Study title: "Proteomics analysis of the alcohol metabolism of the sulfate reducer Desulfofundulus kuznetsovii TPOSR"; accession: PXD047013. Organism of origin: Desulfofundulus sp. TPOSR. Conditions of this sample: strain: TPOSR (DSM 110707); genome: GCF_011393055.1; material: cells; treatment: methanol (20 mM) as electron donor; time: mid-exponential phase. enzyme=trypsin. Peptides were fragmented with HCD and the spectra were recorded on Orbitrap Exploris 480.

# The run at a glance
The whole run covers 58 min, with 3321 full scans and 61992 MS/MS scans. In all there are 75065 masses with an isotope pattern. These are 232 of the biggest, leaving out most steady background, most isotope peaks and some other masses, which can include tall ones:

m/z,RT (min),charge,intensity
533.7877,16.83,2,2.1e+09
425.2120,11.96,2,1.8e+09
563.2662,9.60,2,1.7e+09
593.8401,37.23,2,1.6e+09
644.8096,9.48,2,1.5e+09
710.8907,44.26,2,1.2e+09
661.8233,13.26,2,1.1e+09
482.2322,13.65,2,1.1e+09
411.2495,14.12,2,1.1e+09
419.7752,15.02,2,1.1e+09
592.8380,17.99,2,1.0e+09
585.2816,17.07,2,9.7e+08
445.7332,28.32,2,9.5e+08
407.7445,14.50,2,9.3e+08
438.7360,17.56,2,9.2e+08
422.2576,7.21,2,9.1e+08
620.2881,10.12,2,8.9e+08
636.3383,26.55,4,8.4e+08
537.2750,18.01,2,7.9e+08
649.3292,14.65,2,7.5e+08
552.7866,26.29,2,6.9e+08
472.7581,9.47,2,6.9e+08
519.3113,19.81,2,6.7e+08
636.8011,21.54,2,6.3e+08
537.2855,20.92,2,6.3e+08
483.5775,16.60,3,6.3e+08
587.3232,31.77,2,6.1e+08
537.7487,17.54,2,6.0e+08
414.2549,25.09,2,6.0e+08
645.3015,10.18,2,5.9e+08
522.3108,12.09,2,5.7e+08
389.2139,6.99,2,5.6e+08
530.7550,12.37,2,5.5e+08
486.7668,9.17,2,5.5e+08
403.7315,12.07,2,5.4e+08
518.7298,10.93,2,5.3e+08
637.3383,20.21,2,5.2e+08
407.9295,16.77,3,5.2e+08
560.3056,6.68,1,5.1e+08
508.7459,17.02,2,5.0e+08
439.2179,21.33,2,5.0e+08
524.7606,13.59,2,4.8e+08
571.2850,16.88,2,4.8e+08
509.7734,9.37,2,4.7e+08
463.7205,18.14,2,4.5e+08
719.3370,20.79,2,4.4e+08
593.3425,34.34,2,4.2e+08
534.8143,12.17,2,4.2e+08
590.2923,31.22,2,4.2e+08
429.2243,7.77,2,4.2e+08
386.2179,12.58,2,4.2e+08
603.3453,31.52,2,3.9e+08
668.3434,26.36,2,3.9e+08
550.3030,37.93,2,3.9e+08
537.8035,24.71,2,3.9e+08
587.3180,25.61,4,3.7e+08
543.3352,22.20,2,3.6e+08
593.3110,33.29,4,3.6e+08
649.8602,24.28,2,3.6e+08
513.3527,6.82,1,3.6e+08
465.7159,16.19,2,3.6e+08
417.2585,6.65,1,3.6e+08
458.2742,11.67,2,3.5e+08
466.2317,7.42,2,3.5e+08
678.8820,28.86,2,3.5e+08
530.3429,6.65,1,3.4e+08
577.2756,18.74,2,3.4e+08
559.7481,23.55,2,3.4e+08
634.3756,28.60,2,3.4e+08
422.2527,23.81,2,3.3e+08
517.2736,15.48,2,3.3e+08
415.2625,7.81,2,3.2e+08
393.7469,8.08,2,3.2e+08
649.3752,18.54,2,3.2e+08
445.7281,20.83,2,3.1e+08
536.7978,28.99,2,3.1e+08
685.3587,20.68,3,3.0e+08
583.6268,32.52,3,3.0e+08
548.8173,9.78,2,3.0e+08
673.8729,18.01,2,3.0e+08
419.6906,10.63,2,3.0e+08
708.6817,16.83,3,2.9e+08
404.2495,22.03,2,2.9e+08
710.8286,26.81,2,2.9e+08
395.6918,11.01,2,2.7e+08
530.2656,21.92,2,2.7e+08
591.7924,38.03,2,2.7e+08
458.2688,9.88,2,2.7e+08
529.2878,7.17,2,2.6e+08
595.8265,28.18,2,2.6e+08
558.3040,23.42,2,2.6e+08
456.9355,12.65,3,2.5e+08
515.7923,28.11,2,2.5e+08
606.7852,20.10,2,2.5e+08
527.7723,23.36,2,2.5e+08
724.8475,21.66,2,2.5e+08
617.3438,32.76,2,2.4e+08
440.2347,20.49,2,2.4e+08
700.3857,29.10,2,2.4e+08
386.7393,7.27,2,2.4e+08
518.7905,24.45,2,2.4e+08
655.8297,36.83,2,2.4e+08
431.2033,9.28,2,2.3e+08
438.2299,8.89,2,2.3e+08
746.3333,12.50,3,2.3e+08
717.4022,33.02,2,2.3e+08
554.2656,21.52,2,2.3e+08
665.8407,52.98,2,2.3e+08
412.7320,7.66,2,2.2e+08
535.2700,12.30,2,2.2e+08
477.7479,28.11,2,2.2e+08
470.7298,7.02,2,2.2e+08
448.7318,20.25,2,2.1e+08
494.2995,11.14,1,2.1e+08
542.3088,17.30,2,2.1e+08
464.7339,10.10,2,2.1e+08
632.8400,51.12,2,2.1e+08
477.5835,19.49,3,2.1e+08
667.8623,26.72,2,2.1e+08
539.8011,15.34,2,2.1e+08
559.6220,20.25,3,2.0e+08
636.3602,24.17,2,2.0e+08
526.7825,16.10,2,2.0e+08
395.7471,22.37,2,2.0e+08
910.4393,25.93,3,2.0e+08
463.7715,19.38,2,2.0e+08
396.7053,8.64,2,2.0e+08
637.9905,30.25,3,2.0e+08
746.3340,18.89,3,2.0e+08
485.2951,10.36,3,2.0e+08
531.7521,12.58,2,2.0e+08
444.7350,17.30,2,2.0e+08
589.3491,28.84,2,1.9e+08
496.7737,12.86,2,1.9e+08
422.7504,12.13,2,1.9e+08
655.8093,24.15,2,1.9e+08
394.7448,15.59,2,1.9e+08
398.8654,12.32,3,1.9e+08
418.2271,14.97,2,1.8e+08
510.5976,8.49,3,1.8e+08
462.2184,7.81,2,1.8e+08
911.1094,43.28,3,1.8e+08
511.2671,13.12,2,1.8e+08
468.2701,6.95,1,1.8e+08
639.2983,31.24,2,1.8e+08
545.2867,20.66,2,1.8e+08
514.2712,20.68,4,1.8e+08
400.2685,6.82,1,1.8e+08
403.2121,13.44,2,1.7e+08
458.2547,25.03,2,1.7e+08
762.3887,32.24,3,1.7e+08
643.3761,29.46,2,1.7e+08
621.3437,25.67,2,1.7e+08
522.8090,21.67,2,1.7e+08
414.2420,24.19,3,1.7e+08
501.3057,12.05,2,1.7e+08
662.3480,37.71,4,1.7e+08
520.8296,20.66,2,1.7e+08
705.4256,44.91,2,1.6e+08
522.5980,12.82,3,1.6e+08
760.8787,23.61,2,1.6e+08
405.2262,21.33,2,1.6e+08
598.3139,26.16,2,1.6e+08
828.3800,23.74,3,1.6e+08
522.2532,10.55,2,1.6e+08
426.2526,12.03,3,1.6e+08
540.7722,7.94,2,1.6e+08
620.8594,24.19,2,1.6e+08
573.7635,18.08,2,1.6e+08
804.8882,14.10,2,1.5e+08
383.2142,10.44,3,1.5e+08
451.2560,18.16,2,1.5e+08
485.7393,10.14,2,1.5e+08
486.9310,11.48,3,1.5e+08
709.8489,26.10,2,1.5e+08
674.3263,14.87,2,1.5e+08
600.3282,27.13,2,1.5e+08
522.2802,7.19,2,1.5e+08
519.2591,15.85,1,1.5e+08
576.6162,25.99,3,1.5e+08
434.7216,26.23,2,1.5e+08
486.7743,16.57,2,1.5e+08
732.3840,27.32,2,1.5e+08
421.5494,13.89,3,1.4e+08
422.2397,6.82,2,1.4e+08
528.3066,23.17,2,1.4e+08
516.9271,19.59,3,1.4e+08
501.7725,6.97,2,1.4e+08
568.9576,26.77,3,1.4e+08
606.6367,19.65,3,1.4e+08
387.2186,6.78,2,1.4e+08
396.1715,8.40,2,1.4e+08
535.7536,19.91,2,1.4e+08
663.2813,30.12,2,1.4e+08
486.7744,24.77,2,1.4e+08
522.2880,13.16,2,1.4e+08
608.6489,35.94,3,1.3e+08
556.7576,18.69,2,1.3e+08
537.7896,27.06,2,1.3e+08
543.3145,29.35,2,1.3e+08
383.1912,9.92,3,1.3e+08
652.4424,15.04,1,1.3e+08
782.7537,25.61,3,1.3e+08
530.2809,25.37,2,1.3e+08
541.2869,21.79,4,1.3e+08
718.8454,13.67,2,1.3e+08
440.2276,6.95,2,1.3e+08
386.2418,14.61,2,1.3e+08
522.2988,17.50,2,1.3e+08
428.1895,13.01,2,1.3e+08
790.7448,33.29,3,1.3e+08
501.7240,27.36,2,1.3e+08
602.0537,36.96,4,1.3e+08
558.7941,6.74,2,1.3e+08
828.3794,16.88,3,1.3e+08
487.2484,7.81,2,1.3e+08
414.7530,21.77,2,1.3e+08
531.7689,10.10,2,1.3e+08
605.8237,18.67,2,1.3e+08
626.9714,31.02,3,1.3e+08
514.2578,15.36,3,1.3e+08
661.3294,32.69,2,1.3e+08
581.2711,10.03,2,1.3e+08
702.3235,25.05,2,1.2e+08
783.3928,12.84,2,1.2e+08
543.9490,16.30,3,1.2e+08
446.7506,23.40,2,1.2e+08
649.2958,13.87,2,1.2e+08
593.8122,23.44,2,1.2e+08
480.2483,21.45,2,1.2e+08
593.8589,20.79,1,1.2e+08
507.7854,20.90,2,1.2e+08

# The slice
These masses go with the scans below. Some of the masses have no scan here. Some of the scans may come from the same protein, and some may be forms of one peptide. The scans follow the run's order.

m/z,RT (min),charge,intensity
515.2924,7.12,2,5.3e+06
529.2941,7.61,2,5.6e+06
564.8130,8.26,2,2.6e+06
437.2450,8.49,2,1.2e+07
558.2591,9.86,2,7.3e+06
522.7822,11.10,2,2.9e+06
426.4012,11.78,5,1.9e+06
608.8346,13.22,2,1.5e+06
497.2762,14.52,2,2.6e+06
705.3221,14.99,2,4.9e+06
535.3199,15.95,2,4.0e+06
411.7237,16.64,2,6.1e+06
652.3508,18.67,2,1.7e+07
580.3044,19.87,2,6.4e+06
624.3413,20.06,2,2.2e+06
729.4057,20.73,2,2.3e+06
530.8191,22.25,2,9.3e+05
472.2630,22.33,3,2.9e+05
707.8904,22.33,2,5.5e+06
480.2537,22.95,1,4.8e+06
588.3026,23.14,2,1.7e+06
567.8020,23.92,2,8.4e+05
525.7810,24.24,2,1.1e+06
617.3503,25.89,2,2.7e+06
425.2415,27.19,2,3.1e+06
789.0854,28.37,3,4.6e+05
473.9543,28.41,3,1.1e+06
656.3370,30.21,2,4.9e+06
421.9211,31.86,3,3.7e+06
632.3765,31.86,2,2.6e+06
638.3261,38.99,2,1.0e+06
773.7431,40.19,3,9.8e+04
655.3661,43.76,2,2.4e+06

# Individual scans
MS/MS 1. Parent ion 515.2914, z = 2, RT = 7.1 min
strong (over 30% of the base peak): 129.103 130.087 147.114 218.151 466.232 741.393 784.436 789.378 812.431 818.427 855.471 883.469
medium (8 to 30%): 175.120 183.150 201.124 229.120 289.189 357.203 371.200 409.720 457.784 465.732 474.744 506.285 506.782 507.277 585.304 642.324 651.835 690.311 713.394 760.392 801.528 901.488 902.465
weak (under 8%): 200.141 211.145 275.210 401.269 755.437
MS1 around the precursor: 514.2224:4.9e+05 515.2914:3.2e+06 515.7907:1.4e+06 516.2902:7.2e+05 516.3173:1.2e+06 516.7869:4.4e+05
Top candidate: IREGEGVAAK
Estimated confidence: 99%
From: ATP-dependent Clp protease ATP-binding subunit ClpC (SAMN02745219_02750, A0A1M6JZ95, Desulfofundulus thermosubterraneus)
Peak assignments: {"129.103": "y1-H2O", "812.431": "b8", "147.114": "y1", "883.469": "b9", "741.393": "b7", "855.471": "a9", "218.151": "y2", "130.087": "y1-NH3", "784.436": "a8", "713.394": "a7", "642.324": "b6", "289.189": "y3", "201.124": "y2-NH3", "506.782": "precursor-NH3²⁺", "506.285": "precursor-H2O²⁺", "585.304": "b5", "371.200": "b7²⁺", "760.392": "y8", "200.141": "y2-H2O"}

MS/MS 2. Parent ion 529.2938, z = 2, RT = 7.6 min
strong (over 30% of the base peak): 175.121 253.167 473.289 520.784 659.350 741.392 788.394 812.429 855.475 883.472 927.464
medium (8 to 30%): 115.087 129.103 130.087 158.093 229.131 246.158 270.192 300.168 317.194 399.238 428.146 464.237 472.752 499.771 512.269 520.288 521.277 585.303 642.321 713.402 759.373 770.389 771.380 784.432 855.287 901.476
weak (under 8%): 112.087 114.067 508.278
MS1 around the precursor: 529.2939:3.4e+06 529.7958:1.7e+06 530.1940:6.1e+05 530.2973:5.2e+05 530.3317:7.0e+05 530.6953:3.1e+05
Top candidate: IREGEGVAAR
Estimated confidence: 99%
From: ATP-dependent Clp protease ATP-binding subunit ClpC (SAMN02745219_02750, A0A1M6JZ95, Desulfofundulus thermosubterraneus)
Peak assignments: {"788.394": "y8", "175.121": "y1", "520.784": "precursor-NH3²⁺", "812.429": "b8", "253.167": "b2-NH3", "659.350": "y7", "883.472": "b9", "473.289": "y5", "741.392": "b7", "855.475": "a9", "927.464": "y9-NH3", "585.303": "b5", "520.288": "precursor-H2O²⁺", "472.752": "y9²⁺", "158.093": "y1-NH3", "229.131": "y2-NH3", "464.237": "y9-NH3²⁺", "713.402": "a7", "270.192": "b2", "642.321": "b6", "784.432": "a8", "246.158": "y2", "770.389": "y8-H2O", "300.168": "y3-NH3", "771.380": "y8-NH3", "317.194": "y3", "399.238": "b3", "112.087": "imm(R-NH3)"}

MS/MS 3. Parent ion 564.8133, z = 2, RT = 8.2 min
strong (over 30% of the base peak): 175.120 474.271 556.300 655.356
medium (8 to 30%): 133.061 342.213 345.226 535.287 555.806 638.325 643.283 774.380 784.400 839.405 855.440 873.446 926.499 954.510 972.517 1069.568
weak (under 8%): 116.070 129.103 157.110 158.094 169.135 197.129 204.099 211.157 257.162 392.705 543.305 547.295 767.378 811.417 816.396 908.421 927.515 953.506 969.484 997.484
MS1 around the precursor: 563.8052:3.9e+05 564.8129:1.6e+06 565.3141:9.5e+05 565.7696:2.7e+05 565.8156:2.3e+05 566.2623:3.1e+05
Top candidate: RVVGQDEAVR
Estimated confidence: 99%
From: ATP-dependent Clp protease ATP-binding subunit ClpC (SAMN02745219_02750, A0A1M6JZ95, Desulfofundulus thermosubterraneus)
Peak assignments: {"556.300": "precursor-NH3²⁺", "655.356": "b6", "175.120": "y1", "474.271": "y4", "855.440": "b8", "954.510": "b9", "784.400": "b7", "972.517": "y9", "345.226": "y3", "873.446": "y8", "555.806": "precursor-H2O²⁺", "774.380": "y7", "638.325": "b6-NH3", "157.110": "y1-H2O", "257.162": "y2-NH3", "158.094": "y1-NH3", "392.705": "b7²⁺", "767.378": "b7-NH3"}

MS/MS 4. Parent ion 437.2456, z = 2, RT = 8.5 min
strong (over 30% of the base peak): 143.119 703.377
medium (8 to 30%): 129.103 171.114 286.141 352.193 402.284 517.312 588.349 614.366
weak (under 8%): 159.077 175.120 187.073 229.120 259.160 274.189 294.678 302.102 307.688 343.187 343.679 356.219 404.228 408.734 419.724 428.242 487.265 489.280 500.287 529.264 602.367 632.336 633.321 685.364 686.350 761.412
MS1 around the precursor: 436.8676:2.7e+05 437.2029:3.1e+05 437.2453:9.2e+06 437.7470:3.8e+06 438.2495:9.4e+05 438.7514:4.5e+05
Top candidate: GIDADKVR
Estimated confidence: 99%
From: ATP-dependent Clp protease ATP-binding subunit ClpC (SAMN02745219_02750, A0A1M6JZ95, Desulfofundulus thermosubterraneus)
Peak assignments: {"703.377": "y6", "143.119": "a2", "588.349": "y5", "352.193": "y6²⁺", "171.114": "b2", "517.312": "y4", "402.284": "y3", "286.141": "b3", "175.120": "y1", "294.678": "y5²⁺", "686.350": "y6-NH3", "408.734": "y7²⁺", "685.364": "y6-H2O", "159.077": "int DA-CO", "274.189": "y2", "428.242": "precursor-H2O²⁺", "187.073": "int DA", "229.120": "int ID", "343.187": "y6-H2O²⁺", "259.160": "y4²⁺", "343.679": "y6-NH3²⁺", "302.102": "int DAD", "500.287": "y4-NH3"}

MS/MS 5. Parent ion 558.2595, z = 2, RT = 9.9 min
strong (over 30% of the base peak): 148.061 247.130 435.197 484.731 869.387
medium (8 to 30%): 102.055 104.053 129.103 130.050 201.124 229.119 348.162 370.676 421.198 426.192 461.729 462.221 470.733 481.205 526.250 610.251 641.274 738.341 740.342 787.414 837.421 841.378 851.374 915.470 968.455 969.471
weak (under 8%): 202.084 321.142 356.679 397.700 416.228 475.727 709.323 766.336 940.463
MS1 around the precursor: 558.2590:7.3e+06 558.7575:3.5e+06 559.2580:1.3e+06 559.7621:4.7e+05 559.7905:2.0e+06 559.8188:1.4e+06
Top candidate: MKEHDVEVE
Estimated confidence: 98%
From: ATP-dependent Clp protease ATP-binding subunit ClpC (SAMN02745219_02750, A0A1M6JZ95, Desulfofundulus thermosubterraneus)
Peak assignments: {"869.387": "b7", "148.061": "y1", "435.197": "b7²⁺", "247.130": "y2", "484.731": "b8²⁺", "968.455": "b8", "740.342": "b6", "641.274": "b5", "104.053": "imm(M)", "130.050": "y1-H2O", "102.055": "imm(E)", "851.374": "b7-H2O", "370.676": "b6²⁺", "426.192": "b7-H2O²⁺", "229.119": "y2-H2O", "481.205": "int EHDV", "526.250": "b4", "321.142": "b5²⁺", "940.463": "a8", "475.727": "b8-H2O²⁺", "709.323": "y6-H2O"}

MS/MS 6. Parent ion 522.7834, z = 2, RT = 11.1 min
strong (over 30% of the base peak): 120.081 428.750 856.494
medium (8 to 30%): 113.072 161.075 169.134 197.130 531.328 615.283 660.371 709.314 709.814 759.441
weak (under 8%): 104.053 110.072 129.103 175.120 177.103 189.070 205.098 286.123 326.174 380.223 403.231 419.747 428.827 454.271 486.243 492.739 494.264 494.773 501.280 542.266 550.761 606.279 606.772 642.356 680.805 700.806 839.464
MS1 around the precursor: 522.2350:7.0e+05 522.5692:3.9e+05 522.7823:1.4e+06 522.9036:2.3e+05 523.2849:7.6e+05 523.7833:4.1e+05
Top candidate: GMPVEKVER
Estimated confidence: 99%
From: Uncharacterized protein (SAMN02745219_03543, A0A1M6MW32, Desulfofundulus thermosubterraneus)
Peak assignments: {"428.750": "y7²⁺", "856.494": "y7", "660.371": "y5", "161.075": "a2", "759.441": "y6", "169.134": "int PV-CO", "531.328": "y4", "197.130": "int PV", "175.120": "y1", "189.070": "b2", "403.231": "y3", "104.053": "imm(M)", "326.174": "int PVE", "380.223": "y6²⁺", "494.264": "y8²⁺", "839.464": "y7-NH3", "419.747": "y7-H2O²⁺", "642.356": "y5-H2O", "454.271": "int PVEK", "286.123": "b3"}

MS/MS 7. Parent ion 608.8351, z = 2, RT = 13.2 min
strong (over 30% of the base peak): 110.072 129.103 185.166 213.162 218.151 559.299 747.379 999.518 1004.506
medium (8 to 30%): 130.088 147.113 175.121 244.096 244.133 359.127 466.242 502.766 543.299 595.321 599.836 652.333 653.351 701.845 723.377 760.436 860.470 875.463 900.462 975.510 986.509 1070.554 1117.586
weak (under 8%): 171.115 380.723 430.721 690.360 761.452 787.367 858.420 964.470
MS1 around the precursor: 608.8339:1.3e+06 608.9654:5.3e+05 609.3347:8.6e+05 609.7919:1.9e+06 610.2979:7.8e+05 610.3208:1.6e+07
Top candidate: VLEDGRLTDAK
Estimated confidence: 99%
From: ATP-dependent Clp protease ATP-binding subunit ClpC (SAMN02745219_02750, A0A1M6JZ95, Desulfofundulus thermosubterraneus)
Peak assignments: {"999.518": "b9", "1004.506": "y9", "218.151": "y2", "185.166": "a2", "129.103": "y1-H2O", "559.299": "y10²⁺", "213.162": "b2", "147.113": "y1", "1070.554": "b10", "760.436": "y7", "875.463": "y8", "1117.586": "y10", "130.088": "y1-NH3", "380.723": "y7²⁺"}

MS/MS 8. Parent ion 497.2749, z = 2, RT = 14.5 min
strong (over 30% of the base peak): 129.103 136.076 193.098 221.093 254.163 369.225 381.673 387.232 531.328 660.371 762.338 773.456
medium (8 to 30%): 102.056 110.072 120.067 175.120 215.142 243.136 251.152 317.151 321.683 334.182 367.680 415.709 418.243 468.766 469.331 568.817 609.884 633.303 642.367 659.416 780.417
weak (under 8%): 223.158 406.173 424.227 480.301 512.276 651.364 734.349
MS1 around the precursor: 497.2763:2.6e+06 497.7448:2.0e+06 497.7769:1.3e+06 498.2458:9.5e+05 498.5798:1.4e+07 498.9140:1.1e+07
Top candidate: GYIEIKDR
Estimated confidence: 99%
From: Fatty-acyl-CoA synthase (SAMN02745219_02795, A0A1M6K6N0, Desulfofundulus thermosubterraneus)
Peak assignments: {"660.371": "y5", "193.098": "a2", "773.456": "y6", "531.328": "y4", "387.232": "y6²⁺", "136.076": "imm(Y)", "221.093": "b2", "418.243": "y3", "175.120": "y1", "321.683": "y5-H2O²⁺", "243.136": "int IE", "102.056": "imm(E)", "334.182": "b3", "468.766": "y7²⁺", "215.142": "int IE-CO"}

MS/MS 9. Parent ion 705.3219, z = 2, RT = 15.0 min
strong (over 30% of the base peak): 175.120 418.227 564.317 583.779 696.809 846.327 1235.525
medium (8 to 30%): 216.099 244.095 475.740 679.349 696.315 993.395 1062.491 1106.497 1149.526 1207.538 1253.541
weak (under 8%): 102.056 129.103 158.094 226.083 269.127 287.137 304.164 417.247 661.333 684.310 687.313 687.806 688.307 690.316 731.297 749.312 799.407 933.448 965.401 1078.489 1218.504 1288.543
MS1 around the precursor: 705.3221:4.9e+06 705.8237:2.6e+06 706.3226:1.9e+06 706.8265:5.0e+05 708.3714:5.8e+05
Top candidate: NESEDRDFIER
Estimated confidence: 99%
From: Heterodisulfide reductase subunit C (SAMN02745219_00922, A0A1M6DI86, Desulfofundulus thermosubterraneus)
Peak assignments: {"696.809": "precursor-NH3²⁺", "418.227": "y6²⁺", "175.120": "y1", "583.779": "y9²⁺", "564.317": "y4", "846.327": "b7", "1235.525": "b10", "1149.526": "y9-NH3", "475.740": "y7²⁺", "696.315": "precursor-H2O²⁺", "244.095": "b2", "216.099": "a2", "679.349": "y5", "993.395": "b8", "1062.491": "y8-NH3", "933.448": "y7-NH3", "287.137": "y2-NH3", "731.297": "b6", "661.333": "y5-H2O", "158.094": "y1-NH3", "1218.504": "b10-NH3", "226.083": "b2-H2O", "304.164": "y2", "965.401": "a8", "417.247": "y3", "102.056": "imm(E)"}

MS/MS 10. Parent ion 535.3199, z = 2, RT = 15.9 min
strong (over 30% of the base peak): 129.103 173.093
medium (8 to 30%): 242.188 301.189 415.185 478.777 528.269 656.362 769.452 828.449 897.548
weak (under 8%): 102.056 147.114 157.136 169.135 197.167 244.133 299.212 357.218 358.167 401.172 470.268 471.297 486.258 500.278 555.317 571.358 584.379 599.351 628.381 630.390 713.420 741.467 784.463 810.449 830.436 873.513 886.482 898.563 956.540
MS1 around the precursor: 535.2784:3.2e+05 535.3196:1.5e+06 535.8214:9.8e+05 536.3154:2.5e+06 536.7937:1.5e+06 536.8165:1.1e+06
Top candidate: IKDELPNIK
Estimated confidence: 99%
From: Fatty-acyl-CoA synthase (SAMN02745219_02795, A0A1M6K6N0, Desulfofundulus thermosubterraneus)
Peak assignments: {"129.103": "y1-H2O", "828.449": "y7", "478.777": "y8²⁺", "242.188": "b2", "471.297": "y4", "486.258": "b4", "956.540": "y8", "147.114": "y1", "584.379": "y5", "713.420": "y6", "357.218": "b3", "102.056": "imm(E)", "810.449": "b7", "599.351": "b5", "470.268": "y8-NH3²⁺"}

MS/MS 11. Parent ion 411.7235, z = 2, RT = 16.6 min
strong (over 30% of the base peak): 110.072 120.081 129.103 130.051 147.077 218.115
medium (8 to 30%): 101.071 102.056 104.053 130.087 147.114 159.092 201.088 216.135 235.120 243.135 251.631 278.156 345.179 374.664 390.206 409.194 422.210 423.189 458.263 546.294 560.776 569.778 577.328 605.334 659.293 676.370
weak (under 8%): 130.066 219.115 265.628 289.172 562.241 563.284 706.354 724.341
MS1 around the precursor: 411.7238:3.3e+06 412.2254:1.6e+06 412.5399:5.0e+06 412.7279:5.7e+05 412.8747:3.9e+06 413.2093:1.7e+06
Top candidate: SKELFAQ
Estimated confidence: 95%
From: Glutamate-1-semialdehyde 2,1-aminomutase (hemL, A0A1M6L7K0, Desulfofundulus thermosubterraneus)
Peak assignments: {"147.077": "y1", "130.051": "y1-NH3", "218.115": "y2", "120.081": "imm(F)", "201.088": "y2-NH3", "102.056": "imm(E)", "605.334": "b5", "458.263": "b4", "216.135": "b2", "101.071": "imm(Q)", "345.179": "b3", "676.370": "b6", "243.135": "int EL", "390.206": "int ELF", "219.115": "int FA"}

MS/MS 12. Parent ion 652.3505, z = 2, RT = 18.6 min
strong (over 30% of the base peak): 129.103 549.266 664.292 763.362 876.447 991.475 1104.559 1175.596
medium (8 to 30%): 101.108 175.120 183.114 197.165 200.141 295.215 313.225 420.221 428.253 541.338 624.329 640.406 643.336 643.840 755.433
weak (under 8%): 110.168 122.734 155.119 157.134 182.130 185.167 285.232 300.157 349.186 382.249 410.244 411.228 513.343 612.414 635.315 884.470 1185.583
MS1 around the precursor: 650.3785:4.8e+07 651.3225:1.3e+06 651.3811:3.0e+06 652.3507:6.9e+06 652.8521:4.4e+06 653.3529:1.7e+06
Top candidate: KAIDLVDEASSR
Estimated confidence: 99%
From: ATP-dependent Clp protease ATP-binding subunit ClpC (SAMN02745219_02750, A0A1M6JZ95, Desulfofundulus thermosubterraneus)
Peak assignments: {"991.475": "y9", "1104.559": "y10", "1175.596": "y11", "763.362": "y7", "876.447": "y8", "664.292": "y6", "549.266": "y5", "643.840": "precursor-NH3²⁺", "428.253": "b4", "313.225": "b3", "200.141": "b2", "541.338": "b5", "640.406": "b6", "420.221": "y4", "295.215": "b3-H2O", "101.108": "a1", "755.433": "b7", "183.114": "b2-NH3", "175.120": "y1", "410.244": "b4-H2O", "182.130": "b2-H2O", "285.232": "a3", "349.186": "y3", "411.228": "b4-NH3", "513.343": "a5", "300.157": "int AID", "612.414": "a6", "884.470": "b8"}

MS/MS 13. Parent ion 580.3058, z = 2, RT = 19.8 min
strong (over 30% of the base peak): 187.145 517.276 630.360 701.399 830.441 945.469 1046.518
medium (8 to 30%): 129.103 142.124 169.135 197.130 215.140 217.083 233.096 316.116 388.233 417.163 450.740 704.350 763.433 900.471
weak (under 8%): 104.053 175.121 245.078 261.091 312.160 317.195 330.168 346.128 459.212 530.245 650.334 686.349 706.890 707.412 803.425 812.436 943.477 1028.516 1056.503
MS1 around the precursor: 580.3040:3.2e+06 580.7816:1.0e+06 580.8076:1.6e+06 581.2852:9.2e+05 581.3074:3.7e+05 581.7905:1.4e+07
Top candidate: ITDEALEAAAR
Estimated confidence: 99%
From: ATP-dependent Clp protease ATP-binding subunit ClpC (SAMN02745219_02750, A0A1M6JZ95, Desulfofundulus thermosubterraneus)
Peak assignments: {"945.469": "y9", "1046.518": "y10", "187.145": "a2", "701.399": "y7", "630.360": "y6", "517.276": "y5", "830.441": "y8", "215.140": "b2", "388.233": "y4", "217.083": "int TD", "417.163": "int TDEA", "197.130": "b2-H2O", "316.116": "int DEA", "245.078": "int DE", "175.121": "y1", "330.168": "b3", "530.245": "b5", "317.195": "y3", "346.128": "int TDE", "312.160": "b3-H2O", "1028.516": "y10-H2O", "812.436": "y8-H2O", "459.212": "b4"}

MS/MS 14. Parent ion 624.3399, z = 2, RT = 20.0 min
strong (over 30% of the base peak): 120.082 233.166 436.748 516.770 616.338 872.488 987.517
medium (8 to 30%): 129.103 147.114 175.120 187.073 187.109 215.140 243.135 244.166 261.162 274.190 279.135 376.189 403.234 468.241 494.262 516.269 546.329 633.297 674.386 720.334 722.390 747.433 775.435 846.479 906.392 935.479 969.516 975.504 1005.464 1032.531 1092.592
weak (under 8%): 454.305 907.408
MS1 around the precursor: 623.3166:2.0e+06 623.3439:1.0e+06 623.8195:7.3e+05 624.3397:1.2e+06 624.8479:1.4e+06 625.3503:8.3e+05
Top candidate: FIDPTQGTVAAK
Estimated confidence: 99%
From: Amino acid/amide ABC transporter substrate-binding protein, HAAT family (SAMN02745219_00937, A0A1M6DJ32, Desulfofundulus thermosubterraneus)
Peak assignments: {"233.166": "a2", "872.488": "y9", "120.082": "imm(F)", "987.517": "y10", "436.748": "y9²⁺", "261.162": "b2", "376.189": "b3", "546.329": "y6", "775.435": "y8", "129.103": "y1-H2O", "674.386": "y7", "147.114": "y1", "494.262": "y10²⁺"}

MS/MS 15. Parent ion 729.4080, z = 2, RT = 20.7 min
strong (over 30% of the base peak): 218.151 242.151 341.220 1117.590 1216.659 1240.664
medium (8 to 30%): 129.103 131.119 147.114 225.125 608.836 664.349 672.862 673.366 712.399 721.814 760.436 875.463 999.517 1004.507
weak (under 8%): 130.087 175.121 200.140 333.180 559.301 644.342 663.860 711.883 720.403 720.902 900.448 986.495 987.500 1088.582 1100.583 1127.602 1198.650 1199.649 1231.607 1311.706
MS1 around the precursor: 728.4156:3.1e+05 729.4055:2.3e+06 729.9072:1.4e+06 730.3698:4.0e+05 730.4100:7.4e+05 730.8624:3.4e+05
Relative to scan 7, this peptide measures about 241.15 Da heavier. Shared peaks include that scan's y1, y2, y7, y8, y9, y10 and y10²⁺. Moved by the same mass: that scan's b9 to 1240.664 (b11 here), b10 to 1311.706 (b12 here).
Top candidate: LQVLEDGRLTDAK
Estimated confidence: 99%
From: ATP-dependent Clp protease ATP-binding subunit ClpC (SAMN02745219_02750, A0A1M6JZ95, Desulfofundulus thermosubterraneus)
Peak assignments: {"242.151": "b2", "1216.659": "y11", "1117.590": "y10", "218.151": "y2", "1240.664": "b11", "341.220": "b3", "1004.507": "y9", "760.436": "y7", "875.463": "y8", "608.836": "y11²⁺", "225.125": "b2-NH3", "129.103": "y1-H2O", "147.114": "y1", "664.349": "y12-NH3²⁺", "673.366": "y12²⁺ iso1", "672.862": "y12²⁺", "200.140": "y2-H2O", "1311.706": "b12", "720.902": "precursor-H2O²⁺ iso1", "559.301": "y10²⁺", "663.860": "y12-H2O²⁺", "130.087": "y1-NH3", "1199.649": "y11-H2O iso1", "333.180": "y3", "987.500": "y9-H2O iso1", "1198.650": "y11-H2O", "720.403": "precursor-H2O²⁺", "986.495": "y9-H2O"}

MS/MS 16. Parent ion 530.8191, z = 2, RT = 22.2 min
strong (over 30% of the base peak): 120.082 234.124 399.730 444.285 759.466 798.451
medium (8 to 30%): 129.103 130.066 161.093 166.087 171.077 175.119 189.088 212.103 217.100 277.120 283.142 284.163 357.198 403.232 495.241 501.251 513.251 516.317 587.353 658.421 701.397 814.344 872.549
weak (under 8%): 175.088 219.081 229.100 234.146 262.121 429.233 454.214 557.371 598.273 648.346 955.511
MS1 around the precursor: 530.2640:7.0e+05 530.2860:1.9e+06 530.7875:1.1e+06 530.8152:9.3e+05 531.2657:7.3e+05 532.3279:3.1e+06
Top candidate: TSLTTIPISK
Estimated confidence: 99%
From: Amino acid/amide ABC transporter substrate-binding protein, HAAT family (SAMN02745219_00937, A0A1M6DJ32, Desulfofundulus thermosubterraneus)
Peak assignments: {"444.285": "y4", "759.466": "y7", "129.103": "y1-H2O", "189.088": "b2", "658.421": "y6", "161.093": "a2", "171.077": "b2-H2O", "872.549": "y8", "284.163": "b3-H2O", "557.371": "y5", "234.146": "y2"}

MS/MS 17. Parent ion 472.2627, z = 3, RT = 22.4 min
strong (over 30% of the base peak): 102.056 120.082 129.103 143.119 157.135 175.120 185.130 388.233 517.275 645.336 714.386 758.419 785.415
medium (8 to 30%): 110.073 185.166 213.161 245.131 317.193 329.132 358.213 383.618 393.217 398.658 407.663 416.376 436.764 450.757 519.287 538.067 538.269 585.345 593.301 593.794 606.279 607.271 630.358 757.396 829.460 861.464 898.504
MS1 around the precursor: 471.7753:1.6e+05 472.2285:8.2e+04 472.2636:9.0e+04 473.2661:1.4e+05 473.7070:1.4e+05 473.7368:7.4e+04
Compared with scan 13, this peptide measures about 255.17 Da heavier. Recurring here: scan 13's y1, y3, y4, y5 and y6. Moved by the same mass: scan 13's b3 to 585.345 (b5 here), b4 to 714.386 (b6 here), b5 to 785.415 (b7 here).
Top candidate: VRITDEALEAAAR
Estimated confidence: 99%
From: ATP-dependent Clp protease ATP-binding subunit ClpC (SAMN02745219_02750, A0A1M6JZ95, Desulfofundulus thermosubterraneus)
Peak assignments: {"517.275": "y5", "785.415": "b7", "388.233": "y4", "714.386": "b6", "120.082": "b2-NH3²⁺", "157.135": "int AL-CO", "175.120": "y1", "185.130": "int AL", "102.056": "imm(E)", "630.358": "y6", "585.345": "b5", "317.193": "y3", "898.504": "b8", "393.217": "b7²⁺"}

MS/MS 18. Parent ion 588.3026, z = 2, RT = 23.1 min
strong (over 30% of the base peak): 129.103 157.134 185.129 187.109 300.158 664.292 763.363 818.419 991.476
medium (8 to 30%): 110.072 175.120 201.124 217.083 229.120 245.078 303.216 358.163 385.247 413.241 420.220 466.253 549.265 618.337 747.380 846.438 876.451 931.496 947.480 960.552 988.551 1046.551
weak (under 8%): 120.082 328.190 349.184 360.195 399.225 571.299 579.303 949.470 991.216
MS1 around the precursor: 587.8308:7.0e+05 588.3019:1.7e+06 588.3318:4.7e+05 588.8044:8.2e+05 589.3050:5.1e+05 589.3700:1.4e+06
Relative to scan 12, the neutral mass is about 128.10 Da lighter. Shared peaks include that scan's y1, y3, y4, y5, y6, y7, y8 and y9. Shifted by that mass: that scan's b3 to 185.129 (b2 here), b4 to 300.158 (b3 here), b5 to 413.241 (b4 here).
Top candidate: AIDLVDEASSR
Estimated confidence: 99%
From: ATP-dependent Clp protease ATP-binding subunit ClpC (SAMN02745219_02750, A0A1M6JZ95, Desulfofundulus thermosubterraneus)
Peak assignments: {"991.476": "y9", "664.292": "y6", "157.134": "a2", "763.363": "y7", "300.158": "b3", "185.129": "b2", "245.078": "int DE", "876.451": "y8", "549.265": "y5", "175.120": "y1", "413.241": "b4", "229.120": "int ID", "217.083": "int DE-CO", "201.124": "int ID-CO", "420.220": "y4", "385.247": "a4", "349.184": "y3", "328.190": "int DLV"}

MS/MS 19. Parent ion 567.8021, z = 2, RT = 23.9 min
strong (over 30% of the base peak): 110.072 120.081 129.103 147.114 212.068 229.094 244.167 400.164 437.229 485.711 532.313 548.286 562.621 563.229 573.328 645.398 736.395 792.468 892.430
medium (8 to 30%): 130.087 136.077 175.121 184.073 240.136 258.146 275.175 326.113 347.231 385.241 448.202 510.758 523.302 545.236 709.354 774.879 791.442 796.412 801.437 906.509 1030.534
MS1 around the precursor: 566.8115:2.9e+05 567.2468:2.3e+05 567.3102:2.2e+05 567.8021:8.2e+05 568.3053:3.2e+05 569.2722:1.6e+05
Top candidate: NNNFLGSIQK
Estimated confidence: 99%
From: Heterodisulfide reductase subunit C (SAMN02745219_00922, A0A1M6DI86, Desulfofundulus thermosubterraneus)
Peak assignments: {"532.313": "y5", "645.398": "y6", "129.103": "y1-H2O", "147.114": "y1", "120.081": "imm(F)", "229.094": "b2", "792.468": "y7", "212.068": "b2-NH3", "906.509": "y8", "130.087": "y1-NH3", "258.146": "y2-NH3", "275.175": "y2", "326.113": "b3-NH3"}

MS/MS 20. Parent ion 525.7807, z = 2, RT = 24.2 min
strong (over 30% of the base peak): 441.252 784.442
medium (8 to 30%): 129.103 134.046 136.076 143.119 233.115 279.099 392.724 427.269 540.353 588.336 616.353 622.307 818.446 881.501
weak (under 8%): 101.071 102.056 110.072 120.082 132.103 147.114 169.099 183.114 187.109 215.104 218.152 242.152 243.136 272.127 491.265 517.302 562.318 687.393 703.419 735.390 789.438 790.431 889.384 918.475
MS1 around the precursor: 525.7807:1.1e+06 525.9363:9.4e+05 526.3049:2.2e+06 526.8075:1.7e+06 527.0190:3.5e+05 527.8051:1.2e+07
Top candidate: GKGALIYDVD
Estimated confidence: 99%
From: Glutamate-1-semialdehyde 2,1-aminomutase (hemL, A0A1M6L7K0, Desulfofundulus thermosubterraneus)
Peak assignments: {"818.446": "b8", "540.353": "b6", "136.076": "imm(Y)", "134.046": "y1", "427.269": "b5", "233.115": "y2", "703.419": "b7", "169.099": "b2-NH3", "215.104": "y2-H2O", "242.152": "int GAL"}

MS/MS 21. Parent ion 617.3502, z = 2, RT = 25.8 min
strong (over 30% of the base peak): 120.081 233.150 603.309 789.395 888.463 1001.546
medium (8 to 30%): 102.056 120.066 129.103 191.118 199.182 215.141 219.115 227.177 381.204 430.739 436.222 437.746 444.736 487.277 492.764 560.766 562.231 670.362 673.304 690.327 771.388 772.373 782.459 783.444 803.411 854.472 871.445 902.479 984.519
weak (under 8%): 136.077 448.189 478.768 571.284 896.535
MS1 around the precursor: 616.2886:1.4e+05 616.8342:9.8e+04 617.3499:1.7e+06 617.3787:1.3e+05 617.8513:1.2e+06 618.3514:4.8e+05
Top candidate: FANDNKVVLIT
Estimated confidence: 99%
From: Amino acid/amide ABC transporter substrate-binding protein, HAAT family (SAMN02745219_00937, A0A1M6DJ32, Desulfofundulus thermosubterraneus)
Peak assignments: {"1001.546": "b9", "888.463": "b8", "120.081": "imm(F)", "789.395": "b7", "233.150": "y2", "120.066": "y1", "191.118": "a2", "219.115": "b2", "984.519": "b9-NH3", "199.182": "int LI-CO", "690.327": "b6", "444.736": "b8²⁺", "227.177": "int LI", "772.373": "b7-NH3", "771.388": "b7-H2O", "871.445": "b8-NH3", "215.141": "y2-H2O", "102.056": "y1-H2O", "562.231": "b5", "436.222": "b8-NH3²⁺", "673.304": "b6-NH3", "492.764": "b9-NH3²⁺", "448.189": "b4"}

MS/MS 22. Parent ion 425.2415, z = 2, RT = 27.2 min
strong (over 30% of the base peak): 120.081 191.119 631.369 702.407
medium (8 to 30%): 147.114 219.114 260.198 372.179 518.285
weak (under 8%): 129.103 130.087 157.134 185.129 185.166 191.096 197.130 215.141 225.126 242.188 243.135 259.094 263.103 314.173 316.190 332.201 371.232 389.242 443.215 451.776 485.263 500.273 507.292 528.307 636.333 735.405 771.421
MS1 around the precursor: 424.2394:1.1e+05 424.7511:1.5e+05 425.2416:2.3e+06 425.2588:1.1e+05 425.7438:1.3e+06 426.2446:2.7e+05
Top candidate: FALEELK
Estimated confidence: 99%
From: Amino acid/amide ABC transporter substrate-binding protein, HAAT family (SAMN02745219_00937, A0A1M6DJ32, Desulfofundulus thermosubterraneus)
Peak assignments: {"120.081": "imm(F)", "631.369": "y5", "702.407": "y6", "191.119": "a2", "219.114": "b2", "260.198": "y2", "518.285": "y4", "372.179": "int LEE", "147.114": "y1", "129.103": "y1-H2O", "243.135": "int LE", "389.242": "y3", "443.215": "int ALEE", "371.232": "y3-H2O", "500.273": "y4-H2O", "259.094": "int EE", "130.087": "y1-NH3", "215.141": "int LE-CO", "485.263": "int LEEL", "185.129": "int AL", "157.134": "int AL-CO", "314.173": "int ALE", "242.188": "y2-H2O", "332.201": "b3", "316.190": "y5²⁺", "225.126": "int LE-H2O"}

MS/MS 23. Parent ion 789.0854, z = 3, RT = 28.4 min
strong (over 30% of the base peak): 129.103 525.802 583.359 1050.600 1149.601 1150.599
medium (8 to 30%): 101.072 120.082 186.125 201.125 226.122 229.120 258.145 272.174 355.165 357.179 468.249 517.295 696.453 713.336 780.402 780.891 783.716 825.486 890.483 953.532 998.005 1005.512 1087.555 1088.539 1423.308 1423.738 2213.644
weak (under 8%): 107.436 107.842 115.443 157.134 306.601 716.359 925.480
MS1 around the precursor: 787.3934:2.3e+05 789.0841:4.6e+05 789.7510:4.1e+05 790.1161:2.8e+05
Top candidate: VEQMVEKVSGPMPQEIPLTPR
Estimated confidence: 90%
From: ATP-dependent Clp protease ATP-binding subunit ClpC (SAMN02745219_02750, A0A1M6JZ95, Desulfofundulus thermosubterraneus)
Peak assignments: {"583.359": "y5", "1050.600": "y9", "525.802": "y9²⁺", "825.486": "y7", "357.179": "b3", "355.165": "int PQE", "229.120": "b2", "696.453": "y6", "201.125": "a2", "226.122": "int PQ", "1087.555": "b10", "272.174": "y2", "101.072": "imm(Q)", "468.249": "int PQEI", "517.295": "y9-NH3²⁺", "258.145": "int EK", "925.480": "b8-H2O"}

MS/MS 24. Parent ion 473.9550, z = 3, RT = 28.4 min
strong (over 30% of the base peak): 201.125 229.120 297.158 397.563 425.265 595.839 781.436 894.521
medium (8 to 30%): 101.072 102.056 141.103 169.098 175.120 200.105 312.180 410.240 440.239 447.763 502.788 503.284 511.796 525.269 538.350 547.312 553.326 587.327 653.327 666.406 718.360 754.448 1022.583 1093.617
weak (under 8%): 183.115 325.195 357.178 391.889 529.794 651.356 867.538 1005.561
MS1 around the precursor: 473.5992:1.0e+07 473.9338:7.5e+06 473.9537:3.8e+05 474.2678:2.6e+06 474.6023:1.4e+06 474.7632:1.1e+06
Top candidate: LLRLEEILHQR
Estimated confidence: 90%
From: ATP-dependent Clp protease ATP-binding subunit ClpC (SAMN02745219_02750, A0A1M6JZ95, Desulfofundulus thermosubterraneus)
Peak assignments: {"425.265": "b7-H2O²⁺", "666.406": "y5", "101.072": "imm(Q)", "175.120": "y1", "102.056": "imm(E)", "754.448": "b6", "440.239": "y3", "553.326": "y4", "867.538": "b7", "325.195": "y5-NH3²⁺"}
Likely interfering peptide: VEPAQLDQLLHR/3 at m/z 473.60, with b2 229.120, y2 312.180, b5 525.269, y4 538.350, y6 781.436, y7 894.521, y8 1022.583, y9 1093.617

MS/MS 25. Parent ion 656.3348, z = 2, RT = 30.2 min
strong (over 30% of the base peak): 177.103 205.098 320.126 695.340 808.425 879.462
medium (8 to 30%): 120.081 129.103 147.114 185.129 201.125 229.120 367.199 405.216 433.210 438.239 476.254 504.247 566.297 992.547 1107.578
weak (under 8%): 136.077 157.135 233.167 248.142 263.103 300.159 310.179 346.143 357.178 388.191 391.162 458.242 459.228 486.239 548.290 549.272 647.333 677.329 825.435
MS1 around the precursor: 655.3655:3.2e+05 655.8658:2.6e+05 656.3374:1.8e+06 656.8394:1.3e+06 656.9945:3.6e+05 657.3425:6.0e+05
Top candidate: GFDLALEQAGYK
Estimated confidence: 99%
From: Amino acid/amide ABC transporter substrate-binding protein, HAAT family (SAMN02745219_00937, A0A1M6DJ32, Desulfofundulus thermosubterraneus)
Peak assignments: {"879.462": "y8", "320.126": "b3", "808.425": "y7", "177.103": "a2", "695.340": "y6", "205.098": "b2", "120.081": "imm(F)", "1107.578": "y10", "992.547": "y9", "438.239": "y4", "367.199": "y3", "566.297": "y5", "129.103": "y1-H2O", "201.125": "int DL-CO", "229.120": "int DL", "476.254": "a5", "504.247": "b5", "147.114": "y1", "405.216": "a4", "433.210": "b4", "185.129": "int LA", "549.272": "y5-NH3", "263.103": "int FD", "300.159": "int DLA", "310.179": "y2", "677.329": "y6-H2O", "157.135": "int LA-CO", "136.077": "imm(Y)", "647.333": "precursor-H2O²⁺", "486.239": "b5-H2O"}

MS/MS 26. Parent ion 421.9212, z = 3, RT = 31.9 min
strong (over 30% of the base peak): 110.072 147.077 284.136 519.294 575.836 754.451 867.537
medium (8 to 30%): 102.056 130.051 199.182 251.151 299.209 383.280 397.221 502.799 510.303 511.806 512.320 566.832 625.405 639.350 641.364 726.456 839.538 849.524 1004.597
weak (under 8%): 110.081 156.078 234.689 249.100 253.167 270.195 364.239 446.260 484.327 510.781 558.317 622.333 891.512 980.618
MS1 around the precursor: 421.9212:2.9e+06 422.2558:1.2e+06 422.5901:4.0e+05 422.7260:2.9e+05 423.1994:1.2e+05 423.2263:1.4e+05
Against scan 24, this peptide measures about 156.10 Da lighter. Shared peaks include scan 24's b6 and b7. Moved by the same mass: scan 24's y3 to 284.136 (y2 here), y4 to 397.221 (y3 here), y5 to 510.303 (y4 here).
Top candidate: LLRLEEILHQ
Estimated confidence: 99%
From: ATP-dependent Clp protease ATP-binding subunit ClpC (SAMN02745219_02750, A0A1M6JZ95, Desulfofundulus thermosubterraneus)
Peak assignments: {"575.836": "y9²⁺", "110.072": "imm(H)", "754.451": "b6", "867.537": "b7", "284.136": "y2", "519.294": "y8²⁺", "147.077": "y1", "397.221": "y3", "199.182": "a2", "251.151": "int LH", "566.832": "y9-H2O²⁺", "625.405": "b5", "512.320": "int LRLE", "102.056": "imm(E)", "510.303": "y4", "839.538": "a7", "130.051": "y1-NH3", "726.456": "a6", "639.350": "y5", "383.280": "b3", "849.524": "b7-H2O", "980.618": "b8", "510.781": "y8-NH3²⁺", "270.195": "int LR", "364.239": "int ILH"}

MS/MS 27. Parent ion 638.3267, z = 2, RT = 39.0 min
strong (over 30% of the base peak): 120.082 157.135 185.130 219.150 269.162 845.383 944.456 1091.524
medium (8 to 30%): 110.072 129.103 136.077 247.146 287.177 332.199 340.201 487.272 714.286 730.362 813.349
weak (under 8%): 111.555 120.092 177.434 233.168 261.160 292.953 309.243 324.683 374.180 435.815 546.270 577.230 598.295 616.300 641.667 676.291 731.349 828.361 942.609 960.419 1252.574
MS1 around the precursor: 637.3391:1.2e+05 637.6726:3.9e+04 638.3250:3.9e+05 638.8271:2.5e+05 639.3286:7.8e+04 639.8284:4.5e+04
Top candidate: ALFVDNEFAHL
Estimated confidence: 99%
From: Fatty-acyl-CoA synthase (SAMN02745219_02795, A0A1M6K6N0, Desulfofundulus thermosubterraneus)
Peak assignments: {"120.082": "imm(F)", "845.383": "y7", "157.135": "a2", "185.130": "b2", "944.456": "y8", "219.150": "int FV-CO", "269.162": "y2", "1091.524": "y9", "332.199": "b3", "730.362": "y6", "340.201": "y3", "110.072": "imm(H)", "487.272": "y4", "247.146": "int FV", "828.361": "y7-NH3", "233.168": "int LF-CO", "598.295": "y5-H2O", "261.160": "int LF", "546.270": "y9²⁺"}

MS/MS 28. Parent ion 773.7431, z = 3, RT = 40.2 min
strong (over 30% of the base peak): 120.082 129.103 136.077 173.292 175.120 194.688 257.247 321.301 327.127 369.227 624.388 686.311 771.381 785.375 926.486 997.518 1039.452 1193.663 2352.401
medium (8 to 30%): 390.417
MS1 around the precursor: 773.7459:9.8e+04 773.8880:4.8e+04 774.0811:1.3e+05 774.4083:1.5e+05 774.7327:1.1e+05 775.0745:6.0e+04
Top candidate: EGEDIAAVIVEPVAGNMGVVPPR
Estimated confidence: 90%
From: Glutamate-1-semialdehyde 2,1-aminomutase (hemL, A0A1M6L7K0, Desulfofundulus thermosubterraneus)
Peak assignments: {"369.227": "y3", "1193.663": "y12", "926.486": "y9", "785.375": "b8", "624.388": "y6", "997.518": "b10", "175.120": "y1", "686.311": "b7"}

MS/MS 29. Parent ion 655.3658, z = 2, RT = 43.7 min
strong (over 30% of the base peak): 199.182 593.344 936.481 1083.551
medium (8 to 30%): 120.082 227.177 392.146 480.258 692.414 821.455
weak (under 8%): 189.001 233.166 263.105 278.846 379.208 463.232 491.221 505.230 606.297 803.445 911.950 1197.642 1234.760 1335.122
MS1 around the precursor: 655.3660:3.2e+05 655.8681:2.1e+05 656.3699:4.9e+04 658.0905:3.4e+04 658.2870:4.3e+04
Top candidate: LIFDEVITGFR
Estimated confidence: 99%
From: Glutamate-1-semialdehyde 2,1-aminomutase (hemL, A0A1M6L7K0, Desulfofundulus thermosubterraneus)
Peak assignments: {"1083.551": "y9", "199.182": "a2", "936.481": "y8", "593.344": "y5", "227.177": "b2", "821.455": "y7", "692.414": "y6", "480.258": "y4", "120.082": "imm(F)", "392.146": "int FDE", "379.208": "y3", "263.105": "int FD", "803.445": "y7-H2O", "505.230": "int IFDE", "463.232": "y4-NH3"}

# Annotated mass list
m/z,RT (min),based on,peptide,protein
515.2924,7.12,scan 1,IREGEGVAAK,ATP-dependent Clp protease ATP-binding subunit ClpC (A0A1M6JZ95)
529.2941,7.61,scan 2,IREGEGVAAR,ATP-dependent Clp protease ATP-binding subunit ClpC (A0A1M6JZ95)
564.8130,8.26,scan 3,RVVGQDEAVR,ATP-dependent Clp protease ATP-binding subunit ClpC (A0A1M6JZ95)
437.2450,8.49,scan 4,GIDADKVR,ATP-dependent Clp protease ATP-binding subunit ClpC (A0A1M6JZ95)
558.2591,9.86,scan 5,MKEHDVEVE,ATP-dependent Clp protease ATP-binding subunit ClpC (A0A1M6JZ95)
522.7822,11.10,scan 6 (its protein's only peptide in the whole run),GMPVEKVER,Uncharacterized protein (A0A1M6MW32) (rests on one peptide)
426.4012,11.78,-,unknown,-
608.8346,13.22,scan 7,VLEDGRLTDAK,ATP-dependent Clp protease ATP-binding subunit ClpC (A0A1M6JZ95)
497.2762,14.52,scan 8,GYIEIKDR,Fatty-acyl-CoA synthase (A0A1M6K6N0)
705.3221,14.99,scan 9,NESEDRDFIER,Heterodisulfide reductase subunit C (A0A1M6DI86)
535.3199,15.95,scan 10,IKDELPNIK,Fatty-acyl-CoA synthase (A0A1M6K6N0)
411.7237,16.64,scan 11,SKELFAQ,hemL
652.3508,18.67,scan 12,KAIDLVDEASSR,ATP-dependent Clp protease ATP-binding subunit ClpC (A0A1M6JZ95)
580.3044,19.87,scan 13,ITDEALEAAAR,ATP-dependent Clp protease ATP-binding subunit ClpC (A0A1M6JZ95)
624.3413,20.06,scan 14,FIDPTQGTVAAK,"Amino acid/amide ABC transporter substrate-binding protein, HAAT family (A0A1M6DJ32)"
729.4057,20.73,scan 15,LQVLEDGRLTDAK,ATP-dependent Clp protease ATP-binding subunit ClpC (A0A1M6JZ95)
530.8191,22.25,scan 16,TSLTTIPISK,"Amino acid/amide ABC transporter substrate-binding protein, HAAT family (A0A1M6DJ32)"
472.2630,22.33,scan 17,VRITDEALEAAAR,ATP-dependent Clp protease ATP-binding subunit ClpC (A0A1M6JZ95)
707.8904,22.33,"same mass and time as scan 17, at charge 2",VRITDEALEAAAR,ATP-dependent Clp protease ATP-binding subunit ClpC (A0A1M6JZ95)
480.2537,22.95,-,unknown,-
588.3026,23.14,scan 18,AIDLVDEASSR,ATP-dependent Clp protease ATP-binding subunit ClpC (A0A1M6JZ95)
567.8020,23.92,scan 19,NNNFLGSIQK,Heterodisulfide reductase subunit C (A0A1M6DI86)
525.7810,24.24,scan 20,GKGALIYDVD,hemL
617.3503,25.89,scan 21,FANDNKVVLIT,"Amino acid/amide ABC transporter substrate-binding protein, HAAT family (A0A1M6DJ32)"
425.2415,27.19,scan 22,FALEELK,"Amino acid/amide ABC transporter substrate-binding protein, HAAT family (A0A1M6DJ32)"
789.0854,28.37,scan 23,VEQMVEKVSGPMPQEIPLTPR,ATP-dependent Clp protease ATP-binding subunit ClpC (A0A1M6JZ95)
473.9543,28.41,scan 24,LLRLEEILHQR,ATP-dependent Clp protease ATP-binding subunit ClpC (A0A1M6JZ95)
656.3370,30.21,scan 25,GFDLALEQAGYK,"Amino acid/amide ABC transporter substrate-binding protein, HAAT family (A0A1M6DJ32)"
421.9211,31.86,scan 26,LLRLEEILHQ,ATP-dependent Clp protease ATP-binding subunit ClpC (A0A1M6JZ95)
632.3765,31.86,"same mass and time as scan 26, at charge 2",LLRLEEILHQ,ATP-dependent Clp protease ATP-binding subunit ClpC (A0A1M6JZ95)
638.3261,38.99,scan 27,ALFVDNEFAHL,Fatty-acyl-CoA synthase (A0A1M6K6N0)
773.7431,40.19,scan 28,EGEDIAAVIVEPVAGNMGVVPPR,hemL
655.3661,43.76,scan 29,LIFDEVITGFR,hemL

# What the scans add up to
- Scans 1, 2, 3, 4, 5, 7, 12, 13, 15, 17, 18, 23, 24 and 26: 14 peptides of ATP-dependent Clp protease ATP-binding subunit ClpC (SAMN02745219_02750, A0A1M6JZ95, Desulfofundulus thermosubterraneus). These scans cover residues 39-48, 54-61, 64-84, 114-123, 369-381, 395-406, 504-523, 636-648 and 740-748 of its 828 residues.
- Scans 8, 10 and 27: 3 peptides of Fatty-acyl-CoA synthase (SAMN02745219_02795, A0A1M6K6N0, Desulfofundulus thermosubterraneus). These scans cover residues 111-121, 125-133 and 420-427 of its 536 residues.
- Scans 9 and 19: 2 peptides of Heterodisulfide reductase subunit C (SAMN02745219_00922, A0A1M6DI86, Desulfofundulus thermosubterraneus). These scans cover residues 7-17 and 118-127 of its 190 residues.
- Scans 11, 20, 28 and 29: 4 peptides of Glutamate-1-semialdehyde 2,1-aminomutase (hemL, A0A1M6L7K0, Desulfofundulus thermosubterraneus). These scans cover residues 6-12, 41-50, 196-218 and 236-246 of its 430 residues.
- Scans 14, 16, 21, 22 and 25: 5 peptides of Amino acid/amide ABC transporter substrate-binding protein, HAAT family (SAMN02745219_00937, A0A1M6DJ32, Desulfofundulus thermosubterraneus). These scans cover residues 62-73, 114-134 and 158-176 of its 389 residues.